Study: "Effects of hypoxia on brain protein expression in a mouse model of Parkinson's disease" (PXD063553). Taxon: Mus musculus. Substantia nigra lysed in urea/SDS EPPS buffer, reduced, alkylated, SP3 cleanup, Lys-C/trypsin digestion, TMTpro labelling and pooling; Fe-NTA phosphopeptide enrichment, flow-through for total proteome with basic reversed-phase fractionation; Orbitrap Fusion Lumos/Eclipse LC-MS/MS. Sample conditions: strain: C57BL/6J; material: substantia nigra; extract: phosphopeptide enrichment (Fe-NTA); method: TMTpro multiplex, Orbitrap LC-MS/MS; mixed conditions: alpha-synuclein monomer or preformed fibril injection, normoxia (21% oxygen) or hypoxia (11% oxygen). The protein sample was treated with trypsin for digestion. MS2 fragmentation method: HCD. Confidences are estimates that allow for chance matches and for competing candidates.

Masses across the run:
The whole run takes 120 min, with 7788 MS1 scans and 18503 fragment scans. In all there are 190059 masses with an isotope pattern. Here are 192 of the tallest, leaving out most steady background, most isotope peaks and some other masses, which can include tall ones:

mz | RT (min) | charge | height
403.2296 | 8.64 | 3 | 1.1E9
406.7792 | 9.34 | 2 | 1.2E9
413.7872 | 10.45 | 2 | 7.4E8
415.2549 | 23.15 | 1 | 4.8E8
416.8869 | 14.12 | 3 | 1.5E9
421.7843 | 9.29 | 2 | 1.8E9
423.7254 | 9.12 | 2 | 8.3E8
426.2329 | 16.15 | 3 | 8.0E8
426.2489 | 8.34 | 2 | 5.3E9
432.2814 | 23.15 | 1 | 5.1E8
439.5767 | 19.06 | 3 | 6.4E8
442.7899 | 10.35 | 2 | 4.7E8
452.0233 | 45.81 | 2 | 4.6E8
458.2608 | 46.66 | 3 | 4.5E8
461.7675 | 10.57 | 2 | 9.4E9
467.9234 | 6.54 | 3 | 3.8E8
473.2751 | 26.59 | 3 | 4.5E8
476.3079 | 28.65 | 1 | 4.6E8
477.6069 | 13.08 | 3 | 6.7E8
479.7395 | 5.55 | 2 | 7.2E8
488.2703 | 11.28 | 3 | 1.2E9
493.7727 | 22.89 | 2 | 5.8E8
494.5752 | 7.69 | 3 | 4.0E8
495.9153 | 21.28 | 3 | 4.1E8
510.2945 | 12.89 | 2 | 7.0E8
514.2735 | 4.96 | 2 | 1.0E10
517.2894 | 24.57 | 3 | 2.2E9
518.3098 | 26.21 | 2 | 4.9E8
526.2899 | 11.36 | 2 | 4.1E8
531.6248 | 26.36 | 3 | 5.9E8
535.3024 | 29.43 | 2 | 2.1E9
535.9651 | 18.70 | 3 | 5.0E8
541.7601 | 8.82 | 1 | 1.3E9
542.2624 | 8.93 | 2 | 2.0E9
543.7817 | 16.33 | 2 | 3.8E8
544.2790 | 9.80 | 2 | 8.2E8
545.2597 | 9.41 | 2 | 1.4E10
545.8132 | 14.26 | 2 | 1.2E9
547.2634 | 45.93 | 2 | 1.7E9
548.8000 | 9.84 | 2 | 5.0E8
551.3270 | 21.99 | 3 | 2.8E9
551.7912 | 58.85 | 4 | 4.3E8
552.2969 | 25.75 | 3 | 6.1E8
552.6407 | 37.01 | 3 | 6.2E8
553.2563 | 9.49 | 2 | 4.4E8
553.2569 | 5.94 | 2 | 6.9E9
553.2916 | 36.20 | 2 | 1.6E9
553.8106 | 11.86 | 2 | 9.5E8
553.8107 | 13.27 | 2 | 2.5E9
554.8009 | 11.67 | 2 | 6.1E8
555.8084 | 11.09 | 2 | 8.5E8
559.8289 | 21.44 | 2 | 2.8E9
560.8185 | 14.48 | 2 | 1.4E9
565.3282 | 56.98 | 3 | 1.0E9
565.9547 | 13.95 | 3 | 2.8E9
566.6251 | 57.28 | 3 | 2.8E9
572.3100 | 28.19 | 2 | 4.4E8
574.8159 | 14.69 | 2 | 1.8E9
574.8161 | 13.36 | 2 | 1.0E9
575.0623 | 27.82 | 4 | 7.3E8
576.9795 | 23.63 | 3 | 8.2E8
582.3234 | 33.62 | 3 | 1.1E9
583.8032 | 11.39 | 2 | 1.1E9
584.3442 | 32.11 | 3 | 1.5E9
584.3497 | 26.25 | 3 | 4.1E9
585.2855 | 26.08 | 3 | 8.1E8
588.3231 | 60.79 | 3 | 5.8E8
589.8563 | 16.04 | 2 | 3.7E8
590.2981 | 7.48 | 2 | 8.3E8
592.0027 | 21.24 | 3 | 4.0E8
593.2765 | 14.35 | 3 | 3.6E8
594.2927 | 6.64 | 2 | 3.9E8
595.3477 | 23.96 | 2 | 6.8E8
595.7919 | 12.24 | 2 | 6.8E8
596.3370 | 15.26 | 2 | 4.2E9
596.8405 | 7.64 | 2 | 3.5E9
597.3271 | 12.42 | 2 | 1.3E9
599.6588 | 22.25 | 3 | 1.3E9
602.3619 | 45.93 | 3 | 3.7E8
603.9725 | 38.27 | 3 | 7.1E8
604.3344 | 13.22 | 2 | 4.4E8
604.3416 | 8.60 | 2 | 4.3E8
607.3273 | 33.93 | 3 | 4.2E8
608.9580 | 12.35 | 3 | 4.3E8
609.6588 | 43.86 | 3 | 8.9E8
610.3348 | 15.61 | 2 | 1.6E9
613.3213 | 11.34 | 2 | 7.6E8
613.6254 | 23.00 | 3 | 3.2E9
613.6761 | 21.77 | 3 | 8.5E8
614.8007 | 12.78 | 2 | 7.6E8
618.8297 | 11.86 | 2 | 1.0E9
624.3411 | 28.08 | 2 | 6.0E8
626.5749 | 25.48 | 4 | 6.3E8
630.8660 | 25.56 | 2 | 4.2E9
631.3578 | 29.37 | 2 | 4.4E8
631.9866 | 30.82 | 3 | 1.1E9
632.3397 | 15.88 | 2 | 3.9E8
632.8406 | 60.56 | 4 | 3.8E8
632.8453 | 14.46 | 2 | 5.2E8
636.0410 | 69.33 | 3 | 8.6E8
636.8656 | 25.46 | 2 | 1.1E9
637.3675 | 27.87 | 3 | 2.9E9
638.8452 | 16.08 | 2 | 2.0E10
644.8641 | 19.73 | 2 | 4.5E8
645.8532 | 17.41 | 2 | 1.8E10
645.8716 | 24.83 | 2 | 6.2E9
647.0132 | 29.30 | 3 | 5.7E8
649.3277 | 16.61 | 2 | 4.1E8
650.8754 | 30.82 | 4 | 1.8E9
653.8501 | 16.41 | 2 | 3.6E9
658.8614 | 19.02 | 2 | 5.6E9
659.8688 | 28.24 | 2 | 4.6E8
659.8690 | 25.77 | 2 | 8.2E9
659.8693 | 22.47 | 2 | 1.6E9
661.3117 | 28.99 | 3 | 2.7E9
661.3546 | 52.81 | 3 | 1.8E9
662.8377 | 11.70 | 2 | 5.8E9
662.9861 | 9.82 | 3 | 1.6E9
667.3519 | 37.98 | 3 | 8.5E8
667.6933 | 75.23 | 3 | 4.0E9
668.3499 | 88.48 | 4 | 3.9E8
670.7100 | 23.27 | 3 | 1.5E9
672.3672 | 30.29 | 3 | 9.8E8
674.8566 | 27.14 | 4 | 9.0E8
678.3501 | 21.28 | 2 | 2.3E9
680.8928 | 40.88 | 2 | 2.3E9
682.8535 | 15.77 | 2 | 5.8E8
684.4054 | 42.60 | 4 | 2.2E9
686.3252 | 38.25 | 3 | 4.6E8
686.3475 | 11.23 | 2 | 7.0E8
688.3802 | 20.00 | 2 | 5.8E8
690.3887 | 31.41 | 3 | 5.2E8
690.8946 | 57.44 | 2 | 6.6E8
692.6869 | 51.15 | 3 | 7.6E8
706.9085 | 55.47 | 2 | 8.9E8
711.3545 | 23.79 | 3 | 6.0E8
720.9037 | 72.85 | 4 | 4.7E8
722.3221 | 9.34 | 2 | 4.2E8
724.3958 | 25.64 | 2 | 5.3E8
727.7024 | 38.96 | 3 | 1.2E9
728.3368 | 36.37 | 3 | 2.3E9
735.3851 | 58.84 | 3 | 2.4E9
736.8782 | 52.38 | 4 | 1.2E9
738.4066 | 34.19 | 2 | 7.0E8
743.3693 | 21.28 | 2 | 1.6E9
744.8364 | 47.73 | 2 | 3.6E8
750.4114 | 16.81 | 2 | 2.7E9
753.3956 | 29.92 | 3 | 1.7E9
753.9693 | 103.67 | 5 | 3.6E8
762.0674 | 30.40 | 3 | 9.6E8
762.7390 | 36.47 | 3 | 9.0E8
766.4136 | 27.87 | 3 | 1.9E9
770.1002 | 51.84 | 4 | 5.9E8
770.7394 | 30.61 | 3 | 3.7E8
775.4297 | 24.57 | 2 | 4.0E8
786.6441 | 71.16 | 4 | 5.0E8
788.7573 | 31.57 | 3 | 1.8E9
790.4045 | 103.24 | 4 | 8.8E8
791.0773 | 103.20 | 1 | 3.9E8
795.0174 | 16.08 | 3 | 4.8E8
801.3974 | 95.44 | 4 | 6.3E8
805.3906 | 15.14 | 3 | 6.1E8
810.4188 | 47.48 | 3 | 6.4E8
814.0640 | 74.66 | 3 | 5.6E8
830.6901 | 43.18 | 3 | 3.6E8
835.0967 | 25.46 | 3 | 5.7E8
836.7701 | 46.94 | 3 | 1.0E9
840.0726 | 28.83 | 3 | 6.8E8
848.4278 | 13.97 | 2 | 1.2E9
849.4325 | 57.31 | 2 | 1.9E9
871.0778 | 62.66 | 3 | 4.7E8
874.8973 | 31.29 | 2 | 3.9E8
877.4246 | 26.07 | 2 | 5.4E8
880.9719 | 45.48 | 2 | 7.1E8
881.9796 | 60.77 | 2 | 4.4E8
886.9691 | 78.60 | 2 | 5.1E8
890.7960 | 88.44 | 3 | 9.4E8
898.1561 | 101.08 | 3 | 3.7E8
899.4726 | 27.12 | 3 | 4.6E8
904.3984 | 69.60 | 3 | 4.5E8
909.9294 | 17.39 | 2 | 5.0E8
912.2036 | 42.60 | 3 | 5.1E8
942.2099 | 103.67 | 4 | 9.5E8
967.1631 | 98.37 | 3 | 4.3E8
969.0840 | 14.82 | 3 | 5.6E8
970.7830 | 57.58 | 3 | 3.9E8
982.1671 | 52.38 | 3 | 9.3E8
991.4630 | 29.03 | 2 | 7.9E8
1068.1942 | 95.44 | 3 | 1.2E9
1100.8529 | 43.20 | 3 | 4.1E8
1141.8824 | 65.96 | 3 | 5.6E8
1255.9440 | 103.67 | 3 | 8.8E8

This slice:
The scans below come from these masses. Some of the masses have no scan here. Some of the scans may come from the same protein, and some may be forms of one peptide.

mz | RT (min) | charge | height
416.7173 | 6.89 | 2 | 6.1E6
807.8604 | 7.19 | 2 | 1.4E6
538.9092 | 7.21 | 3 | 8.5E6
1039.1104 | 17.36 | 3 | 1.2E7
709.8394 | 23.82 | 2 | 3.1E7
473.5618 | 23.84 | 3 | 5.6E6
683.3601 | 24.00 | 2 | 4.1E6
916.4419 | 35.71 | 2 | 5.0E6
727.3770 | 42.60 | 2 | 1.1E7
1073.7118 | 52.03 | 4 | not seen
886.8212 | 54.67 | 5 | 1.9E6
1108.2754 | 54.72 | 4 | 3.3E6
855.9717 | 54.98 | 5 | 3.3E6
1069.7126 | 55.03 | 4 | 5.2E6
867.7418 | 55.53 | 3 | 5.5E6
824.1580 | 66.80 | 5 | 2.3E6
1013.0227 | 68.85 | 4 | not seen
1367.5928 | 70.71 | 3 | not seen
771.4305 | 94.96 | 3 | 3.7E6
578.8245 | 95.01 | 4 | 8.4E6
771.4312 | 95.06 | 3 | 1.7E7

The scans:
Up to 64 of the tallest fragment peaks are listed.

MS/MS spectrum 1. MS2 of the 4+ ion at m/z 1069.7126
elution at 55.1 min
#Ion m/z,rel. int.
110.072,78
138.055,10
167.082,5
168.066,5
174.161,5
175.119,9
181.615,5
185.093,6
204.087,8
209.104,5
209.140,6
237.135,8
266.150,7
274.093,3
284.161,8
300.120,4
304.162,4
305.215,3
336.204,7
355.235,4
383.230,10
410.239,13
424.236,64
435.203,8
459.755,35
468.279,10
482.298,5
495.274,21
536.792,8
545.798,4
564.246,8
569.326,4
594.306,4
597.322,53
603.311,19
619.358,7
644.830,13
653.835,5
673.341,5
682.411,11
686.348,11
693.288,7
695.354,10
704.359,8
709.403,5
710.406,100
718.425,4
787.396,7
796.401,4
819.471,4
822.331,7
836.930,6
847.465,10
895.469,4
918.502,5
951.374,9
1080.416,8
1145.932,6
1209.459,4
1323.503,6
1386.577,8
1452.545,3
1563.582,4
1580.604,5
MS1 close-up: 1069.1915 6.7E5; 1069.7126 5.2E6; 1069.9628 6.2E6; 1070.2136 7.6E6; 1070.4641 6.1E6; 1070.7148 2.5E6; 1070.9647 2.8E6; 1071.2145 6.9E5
Annotated peaks: 175.119 y1, 304.162 y2, 435.203 y3, 564.246 y4, 693.288 y5, 822.331 y6, 951.374 y7, 1080.416 y8, 1209.459 y9, 1323.503 y10, 1452.545 y11, 1580.604 y12, 468.279 b1, 597.322 b2, 710.406 b3, 847.465 b4, 424.236 b4 2+, 918.502 b5, 459.755 b5 2+, 495.274 b6 2+, 545.798 b7 2+, 603.311 b8 2+, 653.835 b9 2+, 1563.582 y12-NH3, 1145.932 y18-NH3 2+, 1386.577 y23-NH3 2+, 536.792 b7-H2O 2+, 594.306 b8-H2O 2+, 644.830 b9-H2O 2+, 695.354 b10-H3PO4 2+, 787.396 b12-H3PO4 2+, 836.930 b13-H3PO4 2+, 569.326 a2, 682.411 a3, 819.471 a4, 167.082 PS-H2O internal, 185.093 PS internal, 209.104 HA internal, 209.140 VH-CO internal, 237.135 VH internal, 266.150 PSV-H2O internal, 284.161 PSV internal, 336.204 VVH internal, 383.230 PSVV internal, 482.298 PSVVV internal, 619.358 PSVVVH internal, 110.072 immonium H, 305.215 whole tag
Sequence: [TMTpro]-YELHAATDTT[Phospho]PSVVVHVC[Carbamidomethyl]ESDQENEEEEEEMER (outside chance) / [TMTpro]-YELHAATDTTPSVVVHVC[Carbamidomethyl]ES[Phospho]DQENEEEEEEMER (outside chance) / [TMTpro]-YELHAATDT[Phospho]TPSVVVHVC[Carbamidomethyl]ESDQENEEEEEEMER (outside chance) / [TMTpro]-YELHAATDTTPS[Phospho]VVVHVC[Carbamidomethyl]ESDQENEEEEEEMER (outside chance)

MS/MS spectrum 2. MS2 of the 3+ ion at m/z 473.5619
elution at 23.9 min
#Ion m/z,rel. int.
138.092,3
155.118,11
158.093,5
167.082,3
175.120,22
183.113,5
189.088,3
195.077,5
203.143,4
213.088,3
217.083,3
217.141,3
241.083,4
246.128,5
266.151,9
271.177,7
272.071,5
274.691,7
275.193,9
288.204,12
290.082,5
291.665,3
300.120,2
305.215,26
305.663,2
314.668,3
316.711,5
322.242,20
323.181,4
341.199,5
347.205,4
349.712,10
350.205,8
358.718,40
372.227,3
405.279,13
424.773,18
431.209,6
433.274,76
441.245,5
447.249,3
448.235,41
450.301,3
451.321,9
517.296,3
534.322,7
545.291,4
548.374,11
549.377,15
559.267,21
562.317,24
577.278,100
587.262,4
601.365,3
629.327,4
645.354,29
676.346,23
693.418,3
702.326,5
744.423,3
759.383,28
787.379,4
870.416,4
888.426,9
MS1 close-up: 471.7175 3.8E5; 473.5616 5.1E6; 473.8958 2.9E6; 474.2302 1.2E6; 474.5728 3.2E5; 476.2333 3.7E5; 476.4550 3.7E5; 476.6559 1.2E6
Annotated peaks: 175.120 y1, 288.204 y2, 448.235 y3, 577.278 y4, 676.346 y5, 433.274 b1, 562.317 b2, 158.093 y1-NH3, 271.177 y2-NH3, 431.209 y3-NH3, 559.267 y4-H2O, 759.383 y6-H3PO4, 888.426 y7-H3PO4, 545.291 b2-NH3, 645.354 b3-H3PO4, 744.423 b4-H3PO4, 405.279 a1, 534.322 a2, 272.071 EC[Carbamidomethyl]-H2O internal, 290.082 EC[Carbamidomethyl] internal, 305.215 whole tag
Sequence: [TMTpro]-QET[Phospho]VEC[Carbamidomethyl]LR (secure)

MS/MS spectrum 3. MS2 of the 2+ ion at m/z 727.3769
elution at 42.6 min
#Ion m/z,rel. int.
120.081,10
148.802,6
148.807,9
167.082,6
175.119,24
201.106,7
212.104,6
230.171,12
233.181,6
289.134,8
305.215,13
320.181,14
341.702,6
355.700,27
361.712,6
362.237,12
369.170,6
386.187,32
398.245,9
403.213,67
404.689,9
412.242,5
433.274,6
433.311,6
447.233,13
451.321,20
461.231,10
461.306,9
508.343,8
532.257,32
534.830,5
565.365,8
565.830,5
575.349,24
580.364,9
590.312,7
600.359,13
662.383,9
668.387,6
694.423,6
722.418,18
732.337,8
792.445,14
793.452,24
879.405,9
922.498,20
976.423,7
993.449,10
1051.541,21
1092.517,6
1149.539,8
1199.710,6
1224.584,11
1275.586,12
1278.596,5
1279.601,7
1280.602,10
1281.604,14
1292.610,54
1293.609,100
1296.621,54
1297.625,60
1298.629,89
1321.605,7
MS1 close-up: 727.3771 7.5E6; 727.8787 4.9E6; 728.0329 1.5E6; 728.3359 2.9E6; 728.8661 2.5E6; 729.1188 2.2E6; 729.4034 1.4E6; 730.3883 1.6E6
Annotated peaks: 175.119 y1, 403.213 y3, 532.257 y4, 732.337 y6, 879.405 y7, 993.449 y8, 1092.517 y9, 362.237 b1, 461.306 b2, 575.349 b3, 722.418 b4, 793.452 b5, 922.498 b6, 1051.541 b7, 289.134 y2-NH3, 386.187 y3-NH3, 976.423 y8-NH3, 433.311 a2, 694.423 a4, 120.081 immonium F, 305.215 whole tag
Sequence: [TMTpro]-GVNFAEEPMR (secure)

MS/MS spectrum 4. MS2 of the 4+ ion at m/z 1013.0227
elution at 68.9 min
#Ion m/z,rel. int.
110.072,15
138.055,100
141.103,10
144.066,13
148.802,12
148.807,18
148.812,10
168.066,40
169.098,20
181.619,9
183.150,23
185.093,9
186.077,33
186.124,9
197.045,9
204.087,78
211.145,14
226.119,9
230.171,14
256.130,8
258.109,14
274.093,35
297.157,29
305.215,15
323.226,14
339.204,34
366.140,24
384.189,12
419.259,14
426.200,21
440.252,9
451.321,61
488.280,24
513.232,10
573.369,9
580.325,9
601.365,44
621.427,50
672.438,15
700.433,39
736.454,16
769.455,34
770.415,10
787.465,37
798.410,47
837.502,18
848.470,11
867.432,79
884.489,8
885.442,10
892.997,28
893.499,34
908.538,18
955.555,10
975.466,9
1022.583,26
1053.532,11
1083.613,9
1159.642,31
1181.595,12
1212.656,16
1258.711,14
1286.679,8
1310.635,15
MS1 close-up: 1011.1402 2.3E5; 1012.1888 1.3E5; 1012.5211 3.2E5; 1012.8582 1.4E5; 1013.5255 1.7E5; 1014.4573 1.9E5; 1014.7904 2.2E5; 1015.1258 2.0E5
Annotated peaks: 451.321 y1, 621.427 y3, 736.454 y4, 837.502 y5, 908.538 y6, 1022.583 y7, 1159.642 y8, 580.325 y8 2+, 1258.711 y9, 892.997 y14 2+, 419.259 b1, 798.410 b4, 885.442 b5, 1053.532 b7, 1181.595 b8, 1310.635 b9, 884.489 y14-NH3 2+, 488.280 b2-H3PO4, 601.365 b3-H3PO4, 700.433 b4-H3PO4, 787.465 b5-H3PO4, 867.432 b5-H2O, 955.555 b7-H3PO4, 1083.613 b8-H3PO4, 1212.656 b9-H3PO4, 770.415 a4, 141.103 PA-CO internal, 169.098 PA internal, 183.150 PL-CO internal, 185.093 SP internal, 211.145 PL internal, 226.119 PQ internal, 256.130 SPA internal, 258.109 QE internal, 297.157 PAQ internal, 339.204 PLQ internal, 384.189 SPAQ internal, 426.200 PAQE internal, 440.252 PLQT internal, 110.072 immonium H, 305.215 whole tag, 893.499 y14 2+ iso1
Sequence: [TMTpro]-NS[Phospho]LVSPAQEPAPLQTAM[Oxidation]EPQTTVVHNATDGIK[TMTpro] (secure)

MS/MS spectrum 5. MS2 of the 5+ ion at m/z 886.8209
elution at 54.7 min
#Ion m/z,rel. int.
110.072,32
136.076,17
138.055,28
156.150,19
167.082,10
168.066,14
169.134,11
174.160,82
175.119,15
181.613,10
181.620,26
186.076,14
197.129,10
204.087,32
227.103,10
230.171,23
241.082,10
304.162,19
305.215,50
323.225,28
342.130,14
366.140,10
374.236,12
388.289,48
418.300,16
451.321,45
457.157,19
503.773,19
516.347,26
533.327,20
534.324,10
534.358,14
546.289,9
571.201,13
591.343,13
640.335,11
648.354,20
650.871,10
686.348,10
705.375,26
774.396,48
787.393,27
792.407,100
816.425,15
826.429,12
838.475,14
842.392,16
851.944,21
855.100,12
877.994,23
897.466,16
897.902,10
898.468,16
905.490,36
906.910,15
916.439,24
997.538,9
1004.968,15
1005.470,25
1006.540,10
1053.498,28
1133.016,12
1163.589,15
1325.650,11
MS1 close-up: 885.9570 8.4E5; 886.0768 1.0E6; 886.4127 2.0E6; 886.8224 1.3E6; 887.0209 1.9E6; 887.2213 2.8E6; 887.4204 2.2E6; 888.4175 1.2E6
Annotated peaks: 175.119 y1, 304.162 y2, 546.289 y4, 418.300 b1, 533.327 b2, 648.354 b3, 705.375 b4, 792.407 b5, 905.490 b6, 1006.540 b7, 877.994 b11 2+, 686.348 y6-H3PO4, 787.393 y7-H3PO4, 916.439 y8-H3PO4, 1053.498 y9-H3PO4, 774.396 b5-H2O, 342.130 PED internal, 457.157 PEDD internal, 571.201 PEDDN internal, 110.072 immonium H, 305.215 whole tag
Sequence: [TMTpro]-IDDGSLTSQTK[TMTpro]PEDDNPVENEDASIHETAS[Phospho]LEER (probable) / [TMTpro]-IDDGSLTSQTK[TMTpro]PEDDNPVENEDASIHET[Phospho]ASLEER (outside chance)

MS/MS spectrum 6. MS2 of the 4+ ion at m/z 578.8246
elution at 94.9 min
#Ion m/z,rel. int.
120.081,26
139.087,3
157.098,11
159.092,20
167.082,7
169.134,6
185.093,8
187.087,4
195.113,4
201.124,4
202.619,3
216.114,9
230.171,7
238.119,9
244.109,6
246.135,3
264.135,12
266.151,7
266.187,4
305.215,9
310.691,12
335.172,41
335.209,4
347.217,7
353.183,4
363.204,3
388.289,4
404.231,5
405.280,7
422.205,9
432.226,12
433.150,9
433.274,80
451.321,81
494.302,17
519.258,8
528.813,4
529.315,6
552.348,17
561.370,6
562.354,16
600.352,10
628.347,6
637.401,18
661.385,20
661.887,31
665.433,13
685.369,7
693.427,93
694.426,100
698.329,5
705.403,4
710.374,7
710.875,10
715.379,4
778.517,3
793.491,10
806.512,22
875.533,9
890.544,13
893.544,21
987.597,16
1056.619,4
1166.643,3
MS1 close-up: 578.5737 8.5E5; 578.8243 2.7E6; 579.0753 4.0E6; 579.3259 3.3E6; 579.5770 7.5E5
Annotated peaks: 451.321 y1, 637.401 y2, 694.426 y3, 793.491 y4, 890.544 y5, 987.597 y6, 494.302 y6 2+, 710.374 y10 2+, 433.274 b1, 693.427 b3, 806.512 b4, 893.544 b5, 310.691 y2-NH3 2+, 1056.619 y7-H3PO4, 528.813 y7-H3PO4 2+, 661.385 y10-H3PO4 2+, 875.533 b5-H2O, 405.280 a1, 552.348 a2, 665.433 a3, 778.517 a4, 157.098 VG internal, 167.082 SP-H2O internal, 185.093 SP internal, 195.113 PP internal, 201.124 IS internal, 216.114 GW-CO internal, 244.109 GW internal, 266.151 PPA internal, 353.183 SPPA internal, 433.150 PPAS[Phospho] internal, 120.081 immonium F, 159.092 immonium W, 305.215 whole tag, 529.315 y7-H3PO4 2+ iso1, 661.887 y10-H3PO4 2+ iso1, 710.875 y10 2+ iso1
Sequence: [TMTpro]-QFLISPPAS[Phospho]PPVGWK[TMTpro] (secure)

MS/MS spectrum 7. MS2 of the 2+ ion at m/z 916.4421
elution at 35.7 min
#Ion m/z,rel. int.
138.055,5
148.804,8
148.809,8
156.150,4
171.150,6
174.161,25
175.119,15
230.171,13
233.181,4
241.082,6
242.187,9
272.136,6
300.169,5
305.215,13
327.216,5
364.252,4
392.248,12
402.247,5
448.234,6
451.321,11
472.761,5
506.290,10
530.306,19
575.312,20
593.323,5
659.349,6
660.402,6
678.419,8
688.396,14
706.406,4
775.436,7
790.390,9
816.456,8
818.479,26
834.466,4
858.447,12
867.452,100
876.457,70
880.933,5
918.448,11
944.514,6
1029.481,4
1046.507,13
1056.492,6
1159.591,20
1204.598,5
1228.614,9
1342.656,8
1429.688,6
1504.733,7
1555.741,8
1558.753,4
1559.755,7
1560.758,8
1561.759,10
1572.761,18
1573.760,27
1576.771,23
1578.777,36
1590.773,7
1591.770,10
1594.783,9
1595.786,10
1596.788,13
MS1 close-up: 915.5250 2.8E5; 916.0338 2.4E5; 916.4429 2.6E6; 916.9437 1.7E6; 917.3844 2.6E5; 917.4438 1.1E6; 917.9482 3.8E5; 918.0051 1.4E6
Annotated peaks: 175.119 y1, 402.247 y3, 530.306 y4, 659.349 y5, 790.390 y6, 918.448 y7, 1046.507 y8, 1159.591 y9, 392.248 b1, 506.290 b2, 272.136 y2-NH3, 1029.481 y8-NH3, 1228.614 y10-H3PO4, 1342.656 y11-H3PO4, 575.312 b3-H3PO4, 688.396 b4-H3PO4, 816.456 b5-H3PO4, 944.514 b6-H3PO4, 1204.598 b8-H3PO4, 364.252 a1, 867.452 precursor-H3PO4 2+, 305.215 whole tag
Sequence: [TMTpro]-SNS[Phospho]IQQMEQLNR (secure)

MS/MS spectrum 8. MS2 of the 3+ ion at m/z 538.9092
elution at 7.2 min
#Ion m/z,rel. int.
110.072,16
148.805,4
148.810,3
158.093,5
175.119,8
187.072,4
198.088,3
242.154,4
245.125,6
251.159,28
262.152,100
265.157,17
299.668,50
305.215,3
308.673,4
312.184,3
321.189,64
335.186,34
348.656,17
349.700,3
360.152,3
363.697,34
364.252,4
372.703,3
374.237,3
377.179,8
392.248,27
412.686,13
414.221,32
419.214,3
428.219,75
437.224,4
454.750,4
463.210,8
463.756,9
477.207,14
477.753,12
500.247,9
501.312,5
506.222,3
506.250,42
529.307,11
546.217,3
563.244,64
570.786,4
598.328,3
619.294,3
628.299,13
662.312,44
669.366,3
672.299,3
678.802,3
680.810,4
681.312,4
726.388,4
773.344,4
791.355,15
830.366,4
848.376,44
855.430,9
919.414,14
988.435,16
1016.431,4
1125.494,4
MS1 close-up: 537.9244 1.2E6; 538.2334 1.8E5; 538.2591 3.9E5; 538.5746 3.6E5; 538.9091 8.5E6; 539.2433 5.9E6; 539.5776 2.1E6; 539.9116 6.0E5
Annotated peaks: 175.119 y1, 262.152 y2, 377.179 y3, 506.222 y4, 563.244 y5, 662.312 y6, 791.355 y7, 848.376 y8, 919.414 y9, 392.248 b1, 529.307 b2, 265.157 b2 2+, 348.656 b3 2+, 412.686 b5 2+, 477.207 b6 2+, 158.093 y1-NH3, 245.125 y2-NH3, 360.152 y3-NH3, 546.217 y5-NH3, 773.344 y7-H2O, 830.366 y8-H2O, 988.435 y10-H3PO4, 1125.494 y11-H3PO4, 598.328 b3-H3PO4, 299.668 b3-H3PO4 2+, 669.366 b4-H3PO4, 335.186 b4-H3PO4 2+, 726.388 b5-H3PO4, 363.697 b5-H3PO4 2+, 855.430 b6-H3PO4, 428.219 b6-H3PO4 2+, 477.753 b7-H3PO4 2+, 570.786 b9-H3PO4 2+, 628.299 b10-H3PO4 2+, 364.252 a1, 501.312 a2, 506.250 precursor-H3PO4 3+, 187.072 GE internal, 110.072 immonium H, 305.215 whole tag
Sequence: [TMTpro]-SHS[Phospho]AGEVGEDSR (secure)

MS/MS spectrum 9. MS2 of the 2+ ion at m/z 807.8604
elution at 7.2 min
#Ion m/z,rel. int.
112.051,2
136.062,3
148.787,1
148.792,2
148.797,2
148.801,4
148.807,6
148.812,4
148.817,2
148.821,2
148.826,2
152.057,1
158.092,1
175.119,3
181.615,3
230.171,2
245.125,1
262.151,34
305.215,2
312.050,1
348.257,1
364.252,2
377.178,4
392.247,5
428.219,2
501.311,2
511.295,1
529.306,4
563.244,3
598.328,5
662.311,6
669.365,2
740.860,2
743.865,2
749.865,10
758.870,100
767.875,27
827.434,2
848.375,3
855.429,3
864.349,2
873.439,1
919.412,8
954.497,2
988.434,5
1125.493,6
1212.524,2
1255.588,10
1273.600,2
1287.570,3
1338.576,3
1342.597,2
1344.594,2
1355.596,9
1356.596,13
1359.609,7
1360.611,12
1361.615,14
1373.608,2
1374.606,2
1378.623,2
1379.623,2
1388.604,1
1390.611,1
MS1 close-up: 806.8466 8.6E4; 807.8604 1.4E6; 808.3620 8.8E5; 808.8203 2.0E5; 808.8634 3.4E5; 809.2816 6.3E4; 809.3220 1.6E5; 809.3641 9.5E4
The same neutral mass as scan 8, at another charge and at about the same time. Recurring here: that scan's b2, y1, y2, y3, y5, y6, y8 and y9.
Annotated peaks: 175.119 y1, 262.151 y2, 377.178 y3, 563.244 y5, 662.311 y6, 848.375 y8, 919.412 y9, 392.247 b1, 529.306 b2, 158.092 y1-NH3, 245.125 y2-NH3, 988.434 y10-H3PO4, 1125.493 y11-H3PO4, 511.295 b2-H2O, 598.328 b3-H3PO4, 669.365 b4-H3PO4, 855.429 b6-H3PO4, 428.219 b6-H3PO4 2+, 954.497 b7-H3PO4, 1255.588 b10-H3PO4, 364.252 a1, 501.311 a2, 758.870 precursor-H3PO4 2+, 305.215 whole tag
Sequence: [TMTpro]-SHS[Phospho]AGEVGEDSR (secure)

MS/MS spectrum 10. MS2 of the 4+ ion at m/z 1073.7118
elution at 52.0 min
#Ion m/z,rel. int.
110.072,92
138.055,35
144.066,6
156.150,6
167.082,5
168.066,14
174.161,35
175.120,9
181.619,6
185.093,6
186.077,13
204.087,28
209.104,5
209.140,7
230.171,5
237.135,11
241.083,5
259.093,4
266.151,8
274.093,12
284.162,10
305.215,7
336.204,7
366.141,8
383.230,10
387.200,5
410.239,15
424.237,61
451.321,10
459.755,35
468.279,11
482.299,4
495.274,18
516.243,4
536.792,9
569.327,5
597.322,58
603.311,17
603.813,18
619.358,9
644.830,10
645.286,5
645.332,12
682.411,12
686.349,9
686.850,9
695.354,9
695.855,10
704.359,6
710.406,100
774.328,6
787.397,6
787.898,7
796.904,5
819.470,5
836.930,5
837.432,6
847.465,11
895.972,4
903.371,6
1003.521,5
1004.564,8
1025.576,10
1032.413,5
Annotated peaks: 175.120 y1, 903.371 y22 3+, 468.279 b1, 597.322 b2, 710.406 b3, 847.465 b4, 424.237 b4 2+, 459.755 b5 2+, 495.274 b6 2+, 603.311 b8 2+, 387.200 y3-CH4SO, 516.243 y4-CH4SO, 645.286 y5-CH4SO, 774.328 y6-CH4SO, 1032.413 y8-CH4SO, 536.792 b7-H2O 2+, 644.830 b9-H3PO4 2+, 695.354 b10-H3PO4 2+, 787.397 b12-H3PO4 2+, 836.930 b13-H3PO4 2+, 569.327 a2, 682.411 a3, 819.470 a4, 167.082 PS-H2O internal, 185.093 PS internal, 209.104 HA internal, 209.140 VH-CO internal, 237.135 VH internal, 241.083 EE-H2O internal, 259.093 EE internal, 266.151 PSV-H2O internal, 284.162 PSV internal, 336.204 VVH internal, 383.230 PSVV internal, 482.299 PSVVV internal, 619.358 PSVVVH internal, 110.072 immonium H, 305.215 whole tag, 603.813 b8 2+ iso1, 645.332 b9-H3PO4 2+ iso1, 695.855 b10-H3PO4 2+ iso1, 787.898 b12-H3PO4 2+ iso1, 837.432 b13-H3PO4 2+ iso1
Sequence: [TMTpro]-YELHAATDT[Phospho]TPSVVVHVC[Carbamidomethyl]ESDQENEEEEEEM[Oxidation]ER (outside chance) / [TMTpro]-YELHAATDTT[Phospho]PSVVVHVC[Carbamidomethyl]ESDQENEEEEEEM[Oxidation]ER (outside chance) / [TMTpro]-YELHAAT[Phospho]DTTPSVVVHVC[Carbamidomethyl]ESDQENEEEEEEM[Oxidation]ER (outside chance) / [TMTpro]-YELHAATDTTPS[Phospho]VVVHVC[Carbamidomethyl]ESDQENEEEEEEM[Oxidation]ER (outside chance)

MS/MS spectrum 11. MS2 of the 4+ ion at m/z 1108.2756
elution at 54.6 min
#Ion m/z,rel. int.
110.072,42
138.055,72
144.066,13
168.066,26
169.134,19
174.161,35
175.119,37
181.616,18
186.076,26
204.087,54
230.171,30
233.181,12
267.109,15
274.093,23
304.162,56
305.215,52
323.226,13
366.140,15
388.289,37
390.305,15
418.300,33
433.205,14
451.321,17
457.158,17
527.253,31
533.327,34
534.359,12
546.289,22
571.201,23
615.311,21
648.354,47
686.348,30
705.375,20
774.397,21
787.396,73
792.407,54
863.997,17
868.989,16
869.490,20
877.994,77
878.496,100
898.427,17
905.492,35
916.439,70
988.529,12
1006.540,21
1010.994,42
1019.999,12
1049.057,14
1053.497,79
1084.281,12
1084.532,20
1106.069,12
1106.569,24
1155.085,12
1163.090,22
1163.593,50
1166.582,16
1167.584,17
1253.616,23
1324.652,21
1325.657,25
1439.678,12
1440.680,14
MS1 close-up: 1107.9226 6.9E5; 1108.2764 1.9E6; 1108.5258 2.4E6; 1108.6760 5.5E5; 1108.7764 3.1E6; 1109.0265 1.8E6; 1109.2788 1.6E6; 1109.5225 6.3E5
The same neutral mass as scan 5, at another charge and at about the same time. Shared peaks include scan 5's b4, b5, b6, b7, b11 2+, y1, y2 and y4.
Annotated peaks: 175.119 y1, 304.162 y2, 433.205 y3, 546.289 y4, 418.300 b1, 533.327 b2, 648.354 b3, 705.375 b4, 792.407 b5, 905.492 b6, 1006.540 b7, 877.994 b11 2+, 1106.069 b15 2+, 1163.090 b16 2+, 615.311 y5-H3PO4, 686.348 y6-H3PO4, 787.396 y7-H3PO4, 916.439 y8-H3PO4, 1053.497 y9-H3PO4, 527.253 y9-H3PO4 2+, 1166.582 y10-H3PO4, 1253.616 y11-H3PO4, 1324.652 y12-H3PO4, 1439.678 y13-H3PO4, 774.397 b5-H2O, 988.529 b7-H2O, 868.989 b11-H2O 2+, 390.305 a1, 267.109 HE internal, 457.158 PEDD internal, 534.359 TK[TMTpro] internal, 571.201 PEDDN internal, 110.072 immonium H, 305.215 whole tag, 869.490 b11-H2O 2+ iso1, 878.496 b11 2+ iso1, 1106.569 b15 2+ iso1, 1163.593 b16 2+ iso1, 1167.584 y10-H3PO4 iso1, 1325.657 y12-H3PO4 iso1, 1440.680 y13-H3PO4 iso1
Sequence: [TMTpro]-IDDGSLTSQTK[TMTpro]PEDDNPVENEDASIHETAS[Phospho]LEER (secure)

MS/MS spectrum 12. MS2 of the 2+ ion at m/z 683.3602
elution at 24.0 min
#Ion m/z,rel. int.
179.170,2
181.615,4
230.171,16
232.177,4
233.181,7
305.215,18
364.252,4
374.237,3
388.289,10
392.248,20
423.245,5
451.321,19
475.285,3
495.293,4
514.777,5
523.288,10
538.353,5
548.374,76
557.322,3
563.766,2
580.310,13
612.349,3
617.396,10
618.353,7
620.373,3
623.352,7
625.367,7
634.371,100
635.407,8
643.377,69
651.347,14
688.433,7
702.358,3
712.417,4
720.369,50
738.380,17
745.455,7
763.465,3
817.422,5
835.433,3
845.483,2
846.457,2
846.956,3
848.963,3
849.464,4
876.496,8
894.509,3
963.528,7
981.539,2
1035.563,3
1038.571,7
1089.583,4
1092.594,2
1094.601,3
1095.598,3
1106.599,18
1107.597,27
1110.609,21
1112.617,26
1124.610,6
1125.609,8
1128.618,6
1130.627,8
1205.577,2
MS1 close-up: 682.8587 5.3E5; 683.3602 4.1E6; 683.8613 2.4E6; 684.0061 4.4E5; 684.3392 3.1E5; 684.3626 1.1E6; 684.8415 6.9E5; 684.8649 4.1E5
Annotated peaks: 451.321 y1, 548.374 y2, 392.248 b1, 523.288 b2, 580.310 b3, 651.347 b4, 617.396 y3-H3PO4, 688.433 y4-H3PO4, 745.455 y5-H3PO4, 876.496 y6-H3PO4, 720.369 b5-H3PO4, 817.422 b6-H3PO4, 364.252 a1, 495.293 a2, 623.352 a4, 634.371 precursor-H3PO4 2+, 305.215 whole tag
Sequence: [TMTpro]-SMGAS[Phospho]PK[TMTpro] (secure)

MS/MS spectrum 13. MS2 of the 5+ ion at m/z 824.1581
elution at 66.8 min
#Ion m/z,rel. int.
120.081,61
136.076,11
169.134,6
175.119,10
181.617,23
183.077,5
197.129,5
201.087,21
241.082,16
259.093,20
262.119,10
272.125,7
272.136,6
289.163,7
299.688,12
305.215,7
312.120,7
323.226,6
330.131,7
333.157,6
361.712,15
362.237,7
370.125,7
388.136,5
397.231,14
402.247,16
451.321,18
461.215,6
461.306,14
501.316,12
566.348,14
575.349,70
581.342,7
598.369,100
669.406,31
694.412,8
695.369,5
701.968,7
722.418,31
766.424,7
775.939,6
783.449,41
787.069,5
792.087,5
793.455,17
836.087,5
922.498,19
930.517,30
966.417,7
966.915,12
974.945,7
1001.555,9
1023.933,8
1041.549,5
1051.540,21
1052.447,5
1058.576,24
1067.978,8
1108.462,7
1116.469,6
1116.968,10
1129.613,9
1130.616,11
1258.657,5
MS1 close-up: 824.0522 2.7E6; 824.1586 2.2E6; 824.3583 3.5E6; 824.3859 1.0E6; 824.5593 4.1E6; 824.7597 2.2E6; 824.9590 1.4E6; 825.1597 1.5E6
Relative to scan 3, this peptide measures about 2663.01 Da heavier. Recurring here: that scan's b1, b2, b3, b4, b5, b6, b7 and y1.
Annotated peaks: 175.119 y1, 289.163 y2, 402.247 y3, 501.316 y4, 598.369 y5, 299.688 y5 2+, 669.406 y6, 783.449 y7, 930.517 y8, 1001.555 y9, 1058.576 y10, 1129.613 y11, 1258.657 y12, 362.237 b1, 461.306 b2, 575.349 b3, 722.418 b4, 793.455 b5, 922.498 b6, 1051.540 b7, 272.136 y2-NH3, 581.342 y5-NH3, 766.424 y7-NH3, 1041.549 y10-NH3, 966.417 b14-H3PO4 2+, 1116.469 b17-H3PO4 2+, 169.134 PV-CO internal, 183.077 AE-H2O internal, 197.129 PV internal, 201.087 AE internal, 241.082 EE-H2O internal, 259.093 EE internal, 262.119 NF internal, 272.125 EAA internal, 312.120 AEE-H2O internal, 330.131 AEE internal, 333.157 NFA internal, 370.125 EEE-H2O internal, 388.136 EEE internal, 120.081 immonium F, 305.215 whole tag, 966.915 b14-H3PO4 2+ iso1, 1116.968 b17-H3PO4 2+ iso1, 1130.616 y11 iso1
Sequence: [TMTpro]-GVNFAEEPM[Oxidation]RS[Phospho]DS[Phospho]ENGEEEEAAEAGAFNAPVINR (secure)

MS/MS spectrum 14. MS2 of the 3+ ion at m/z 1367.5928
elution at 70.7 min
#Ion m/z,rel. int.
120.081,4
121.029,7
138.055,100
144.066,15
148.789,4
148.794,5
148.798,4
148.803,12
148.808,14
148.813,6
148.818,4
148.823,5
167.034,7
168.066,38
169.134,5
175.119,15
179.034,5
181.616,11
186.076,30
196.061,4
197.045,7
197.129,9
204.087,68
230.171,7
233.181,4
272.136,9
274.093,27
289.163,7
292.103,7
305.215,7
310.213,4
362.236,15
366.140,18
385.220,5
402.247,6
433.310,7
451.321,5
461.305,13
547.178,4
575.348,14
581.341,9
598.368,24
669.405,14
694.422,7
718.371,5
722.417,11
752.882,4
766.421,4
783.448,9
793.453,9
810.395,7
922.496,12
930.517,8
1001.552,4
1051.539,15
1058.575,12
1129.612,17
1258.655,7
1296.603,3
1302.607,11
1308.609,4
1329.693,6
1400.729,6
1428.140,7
Relative to scan 13, this peptide measures about 16.00 Da lighter. The peaks in common include that scan's y5, y6, y7, y8, y9, y10, y11 and y12.
Annotated peaks: 175.119 y1, 289.163 y2, 402.247 y3, 598.368 y5, 669.405 y6, 783.448 y7, 930.517 y8, 1001.552 y9, 1058.575 y10, 1129.612 y11, 1258.655 y12, 1329.693 y13, 1400.729 y14, 362.236 b1, 461.305 b2, 575.348 b3, 722.417 b4, 793.453 b5, 922.496 b6, 1051.539 b7, 718.371 b10 2+, 272.136 y2-NH3, 385.220 y3-NH3, 581.341 y5-NH3, 766.421 y7-NH3, 752.882 b11-H3PO4 2+, 810.395 b12-H3PO4 2+, 433.310 a2, 694.422 a4, 310.213 PVI internal, 120.081 immonium F, 305.215 whole tag
Sequence: [TMTpro]-GVNFAEEPMRS[Phospho]DS[Phospho]ENGEEEEAAEAGAFNAPVINR (secure)

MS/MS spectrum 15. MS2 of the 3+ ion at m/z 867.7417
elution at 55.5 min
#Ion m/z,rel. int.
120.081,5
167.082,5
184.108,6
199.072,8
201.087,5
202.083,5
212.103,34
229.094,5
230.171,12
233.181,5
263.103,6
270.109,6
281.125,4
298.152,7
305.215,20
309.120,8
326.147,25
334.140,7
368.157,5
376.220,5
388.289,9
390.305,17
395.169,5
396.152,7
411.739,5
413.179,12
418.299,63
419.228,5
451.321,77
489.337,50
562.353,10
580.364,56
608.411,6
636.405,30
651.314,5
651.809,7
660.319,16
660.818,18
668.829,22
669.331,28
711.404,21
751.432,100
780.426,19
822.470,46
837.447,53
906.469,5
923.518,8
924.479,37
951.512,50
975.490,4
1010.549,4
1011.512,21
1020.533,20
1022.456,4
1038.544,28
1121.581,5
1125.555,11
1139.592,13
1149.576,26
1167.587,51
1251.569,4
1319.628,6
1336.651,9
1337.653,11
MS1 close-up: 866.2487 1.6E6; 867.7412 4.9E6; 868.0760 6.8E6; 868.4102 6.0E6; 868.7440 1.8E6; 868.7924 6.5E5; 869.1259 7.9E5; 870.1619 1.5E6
Annotated peaks: 451.321 y1, 580.364 y2, 711.404 y3, 1022.456 y6, 418.299 b1, 489.337 b2, 636.405 b3, 751.432 b4, 822.470 b5, 951.512 b6, 1038.544 b7, 1167.587 b8, 562.353 y2-H2O, 780.426 y4-H3PO4, 837.447 y5-H3PO4, 419.228 y5-H3PO4 2+, 924.479 y6-H3PO4, 1011.512 y7-H3PO4, 1125.555 y8-H3PO4, 1336.651 y10-H3PO4, 668.829 y10-H3PO4 2+, 1020.533 b7-H2O, 1149.576 b8-H2O, 390.305 a1, 608.411 a3, 923.518 a6, 1010.549 a7, 1139.592 a8, 184.108 PN-CO internal, 201.087 AE internal, 202.083 NS internal, 212.103 PN internal, 229.094 NN internal, 263.103 FD internal, 326.147 PNN internal, 334.140 AFD internal, 413.179 PNNS internal, 120.081 immonium F, 305.215 whole tag, 669.331 y10-H3PO4 2+ iso1, 1337.653 y10-H3PO4 iso1
Sequence: [TMTpro]-IAFDAESEPNNSSGS[Phospho]MEK[TMTpro] (secure)

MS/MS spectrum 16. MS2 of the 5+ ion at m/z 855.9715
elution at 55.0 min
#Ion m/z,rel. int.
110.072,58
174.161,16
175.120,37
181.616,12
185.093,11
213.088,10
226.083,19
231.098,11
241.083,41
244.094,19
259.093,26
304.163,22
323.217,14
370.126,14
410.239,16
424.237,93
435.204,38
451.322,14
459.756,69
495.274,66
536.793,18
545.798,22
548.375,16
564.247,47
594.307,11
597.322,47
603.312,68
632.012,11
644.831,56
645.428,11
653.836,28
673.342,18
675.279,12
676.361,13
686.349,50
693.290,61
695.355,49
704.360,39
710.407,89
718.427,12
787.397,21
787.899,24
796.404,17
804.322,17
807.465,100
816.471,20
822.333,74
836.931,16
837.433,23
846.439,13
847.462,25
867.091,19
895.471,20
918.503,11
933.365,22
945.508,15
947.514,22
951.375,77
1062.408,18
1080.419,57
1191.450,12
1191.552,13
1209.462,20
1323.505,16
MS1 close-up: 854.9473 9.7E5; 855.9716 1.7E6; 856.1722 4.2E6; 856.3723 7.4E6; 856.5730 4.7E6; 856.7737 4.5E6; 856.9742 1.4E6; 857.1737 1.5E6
Annotated peaks: 175.120 y1, 304.163 y2, 435.204 y3, 564.247 y4, 693.290 y5, 822.333 y6, 951.375 y7, 1080.419 y8, 1209.462 y9, 1323.505 y10, 597.322 b2, 710.407 b3, 847.462 b4, 424.237 b4 2+, 918.503 b5, 459.756 b5 2+, 495.274 b6 2+, 545.798 b7 2+, 603.312 b8 2+, 653.836 b9 2+, 704.360 b10 2+, 675.279 y5-H2O, 804.322 y6-H2O, 933.365 y7-H2O, 1062.408 y8-H2O, 1191.450 y9-H2O, 536.793 b7-H2O 2+, 594.307 b8-H2O 2+, 644.831 b9-H2O 2+, 695.355 b10-H2O 2+, 787.397 b12-H3PO4 2+, 836.931 b13-H3PO4 2+, 231.098 EE-CO internal, 241.083 EE-H2O internal, 244.094 DQ internal, 259.093 EE internal, 110.072 immonium H, 787.899 b12-H3PO4 2+ iso1, 837.433 b13-H3PO4 2+ iso1
Sequence: [TMTpro]-YELHAATDTTPS[Phospho]VVVHVC[Carbamidomethyl]ESDQENEEEEEEMER (outside chance) / [TMTpro]-YELHAATDTTPSVVVHVC[Carbamidomethyl]ES[Phospho]DQENEEEEEEMER (outside chance) / [TMTpro]-YELHAATDTT[Phospho]PSVVVHVC[Carbamidomethyl]ESDQENEEEEEEMER (outside chance) / [TMTpro]-YELHAATDT[Phospho]TPSVVVHVC[Carbamidomethyl]ESDQENEEEEEEMER (outside chance)

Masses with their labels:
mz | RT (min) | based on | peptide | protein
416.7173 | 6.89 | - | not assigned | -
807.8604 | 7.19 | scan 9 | [TMTpro]-SHS[Phospho]AGEVGEDSR | Hecw2
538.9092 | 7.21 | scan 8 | [TMTpro]-SHS[Phospho]AGEVGEDSR | Hecw2
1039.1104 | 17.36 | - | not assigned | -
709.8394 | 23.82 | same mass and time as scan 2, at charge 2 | [TMTpro]-QET[Phospho]VEC[Carbamidomethyl]LR | Camk2g
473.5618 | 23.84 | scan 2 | [TMTpro]-QET[Phospho]VEC[Carbamidomethyl]LR | Camk2g
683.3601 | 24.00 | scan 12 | [TMTpro]-SMGAS[Phospho]PK[TMTpro] | Hecw2
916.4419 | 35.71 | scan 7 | [TMTpro]-SNS[Phospho]IQQMEQLNR | Hecw2
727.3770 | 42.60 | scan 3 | [TMTpro]-GVNFAEEPMR | Prkar2b
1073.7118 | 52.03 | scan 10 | [TMTpro]-YELHAATDT[Phospho]TPSVVVHVC[Carbamidomethyl]ESDQENEEEEEEM[Oxidation]ER (site uncertain) | Rcan1
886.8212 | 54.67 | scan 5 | [TMTpro]-IDDGSLTSQTK[TMTpro]PEDDNPVENEDASIHETAS[Phospho]LEER (site uncertain) | Hecw2
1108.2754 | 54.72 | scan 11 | [TMTpro]-IDDGSLTSQTK[TMTpro]PEDDNPVENEDASIHETAS[Phospho]LEER | Hecw2
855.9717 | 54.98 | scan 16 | [TMTpro]-YELHAATDTTPS[Phospho]VVVHVC[Carbamidomethyl]ESDQENEEEEEEMER (site uncertain) | Rcan1
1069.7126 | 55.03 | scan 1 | [TMTpro]-YELHAATDTT[Phospho]PSVVVHVC[Carbamidomethyl]ESDQENEEEEEEMER (site uncertain) | Rcan1
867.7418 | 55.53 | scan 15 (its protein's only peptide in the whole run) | [TMTpro]-IAFDAESEPNNSSGS[Phospho]MEK[TMTpro] | Elmo1 (rests on one peptide)
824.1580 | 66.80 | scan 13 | [TMTpro]-GVNFAEEPM[Oxidation]RS[Phospho]DS[Phospho]ENGEEEEAAEAGAFNAPVINR | Prkar2b
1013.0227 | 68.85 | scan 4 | [TMTpro]-NS[Phospho]LVSPAQEPAPLQTAM[Oxidation]EPQTTVVHNATDGIK[TMTpro] | Camk2g
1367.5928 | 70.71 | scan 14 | [TMTpro]-GVNFAEEPMRS[Phospho]DS[Phospho]ENGEEEEAAEAGAFNAPVINR | Prkar2b
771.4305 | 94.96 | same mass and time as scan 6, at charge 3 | [TMTpro]-QFLISPPAS[Phospho]PPVGWK[TMTpro] | Rcan1 (or a close relative)
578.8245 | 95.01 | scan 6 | [TMTpro]-QFLISPPAS[Phospho]PPVGWK[TMTpro] | Rcan1 (or a close relative)
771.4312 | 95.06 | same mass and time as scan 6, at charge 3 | [TMTpro]-QFLISPPAS[Phospho]PPVGWK[TMTpro] | Rcan1 (or a close relative)

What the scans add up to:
- Scans 1, 6, 10 and 16: 2 peptides of Calcipressin-1 (Rcan1, Q9JHG6). These scans cover residues 157-171 and 197-229 of its 251 residues. 1 of the peptides could also come from a close relative.
- Scans 2 and 4: 2 peptides of Calcium/calmodulin-dependent protein kinase type II subunit gamma (Camk2g, Q923T9). These scans cover residues 285-292 and 348-379 of its 529 residues.
- Scans 3, 13 and 14: 2 peptides of cAMP-dependent protein kinase type II-beta regulatory subunit (Prkar2b, P31324). These scans cover residues 73-106 of its 416 residues.
- Scans 5, 7, 8, 9, 11 and 12: 4 peptides of E3 ubiquitin-protein ligase HECW2 (Hecw2, Q6I6G8). These scans cover residues 439-445, 496-529, 856-867 and 1046-1057 of its 1578 residues.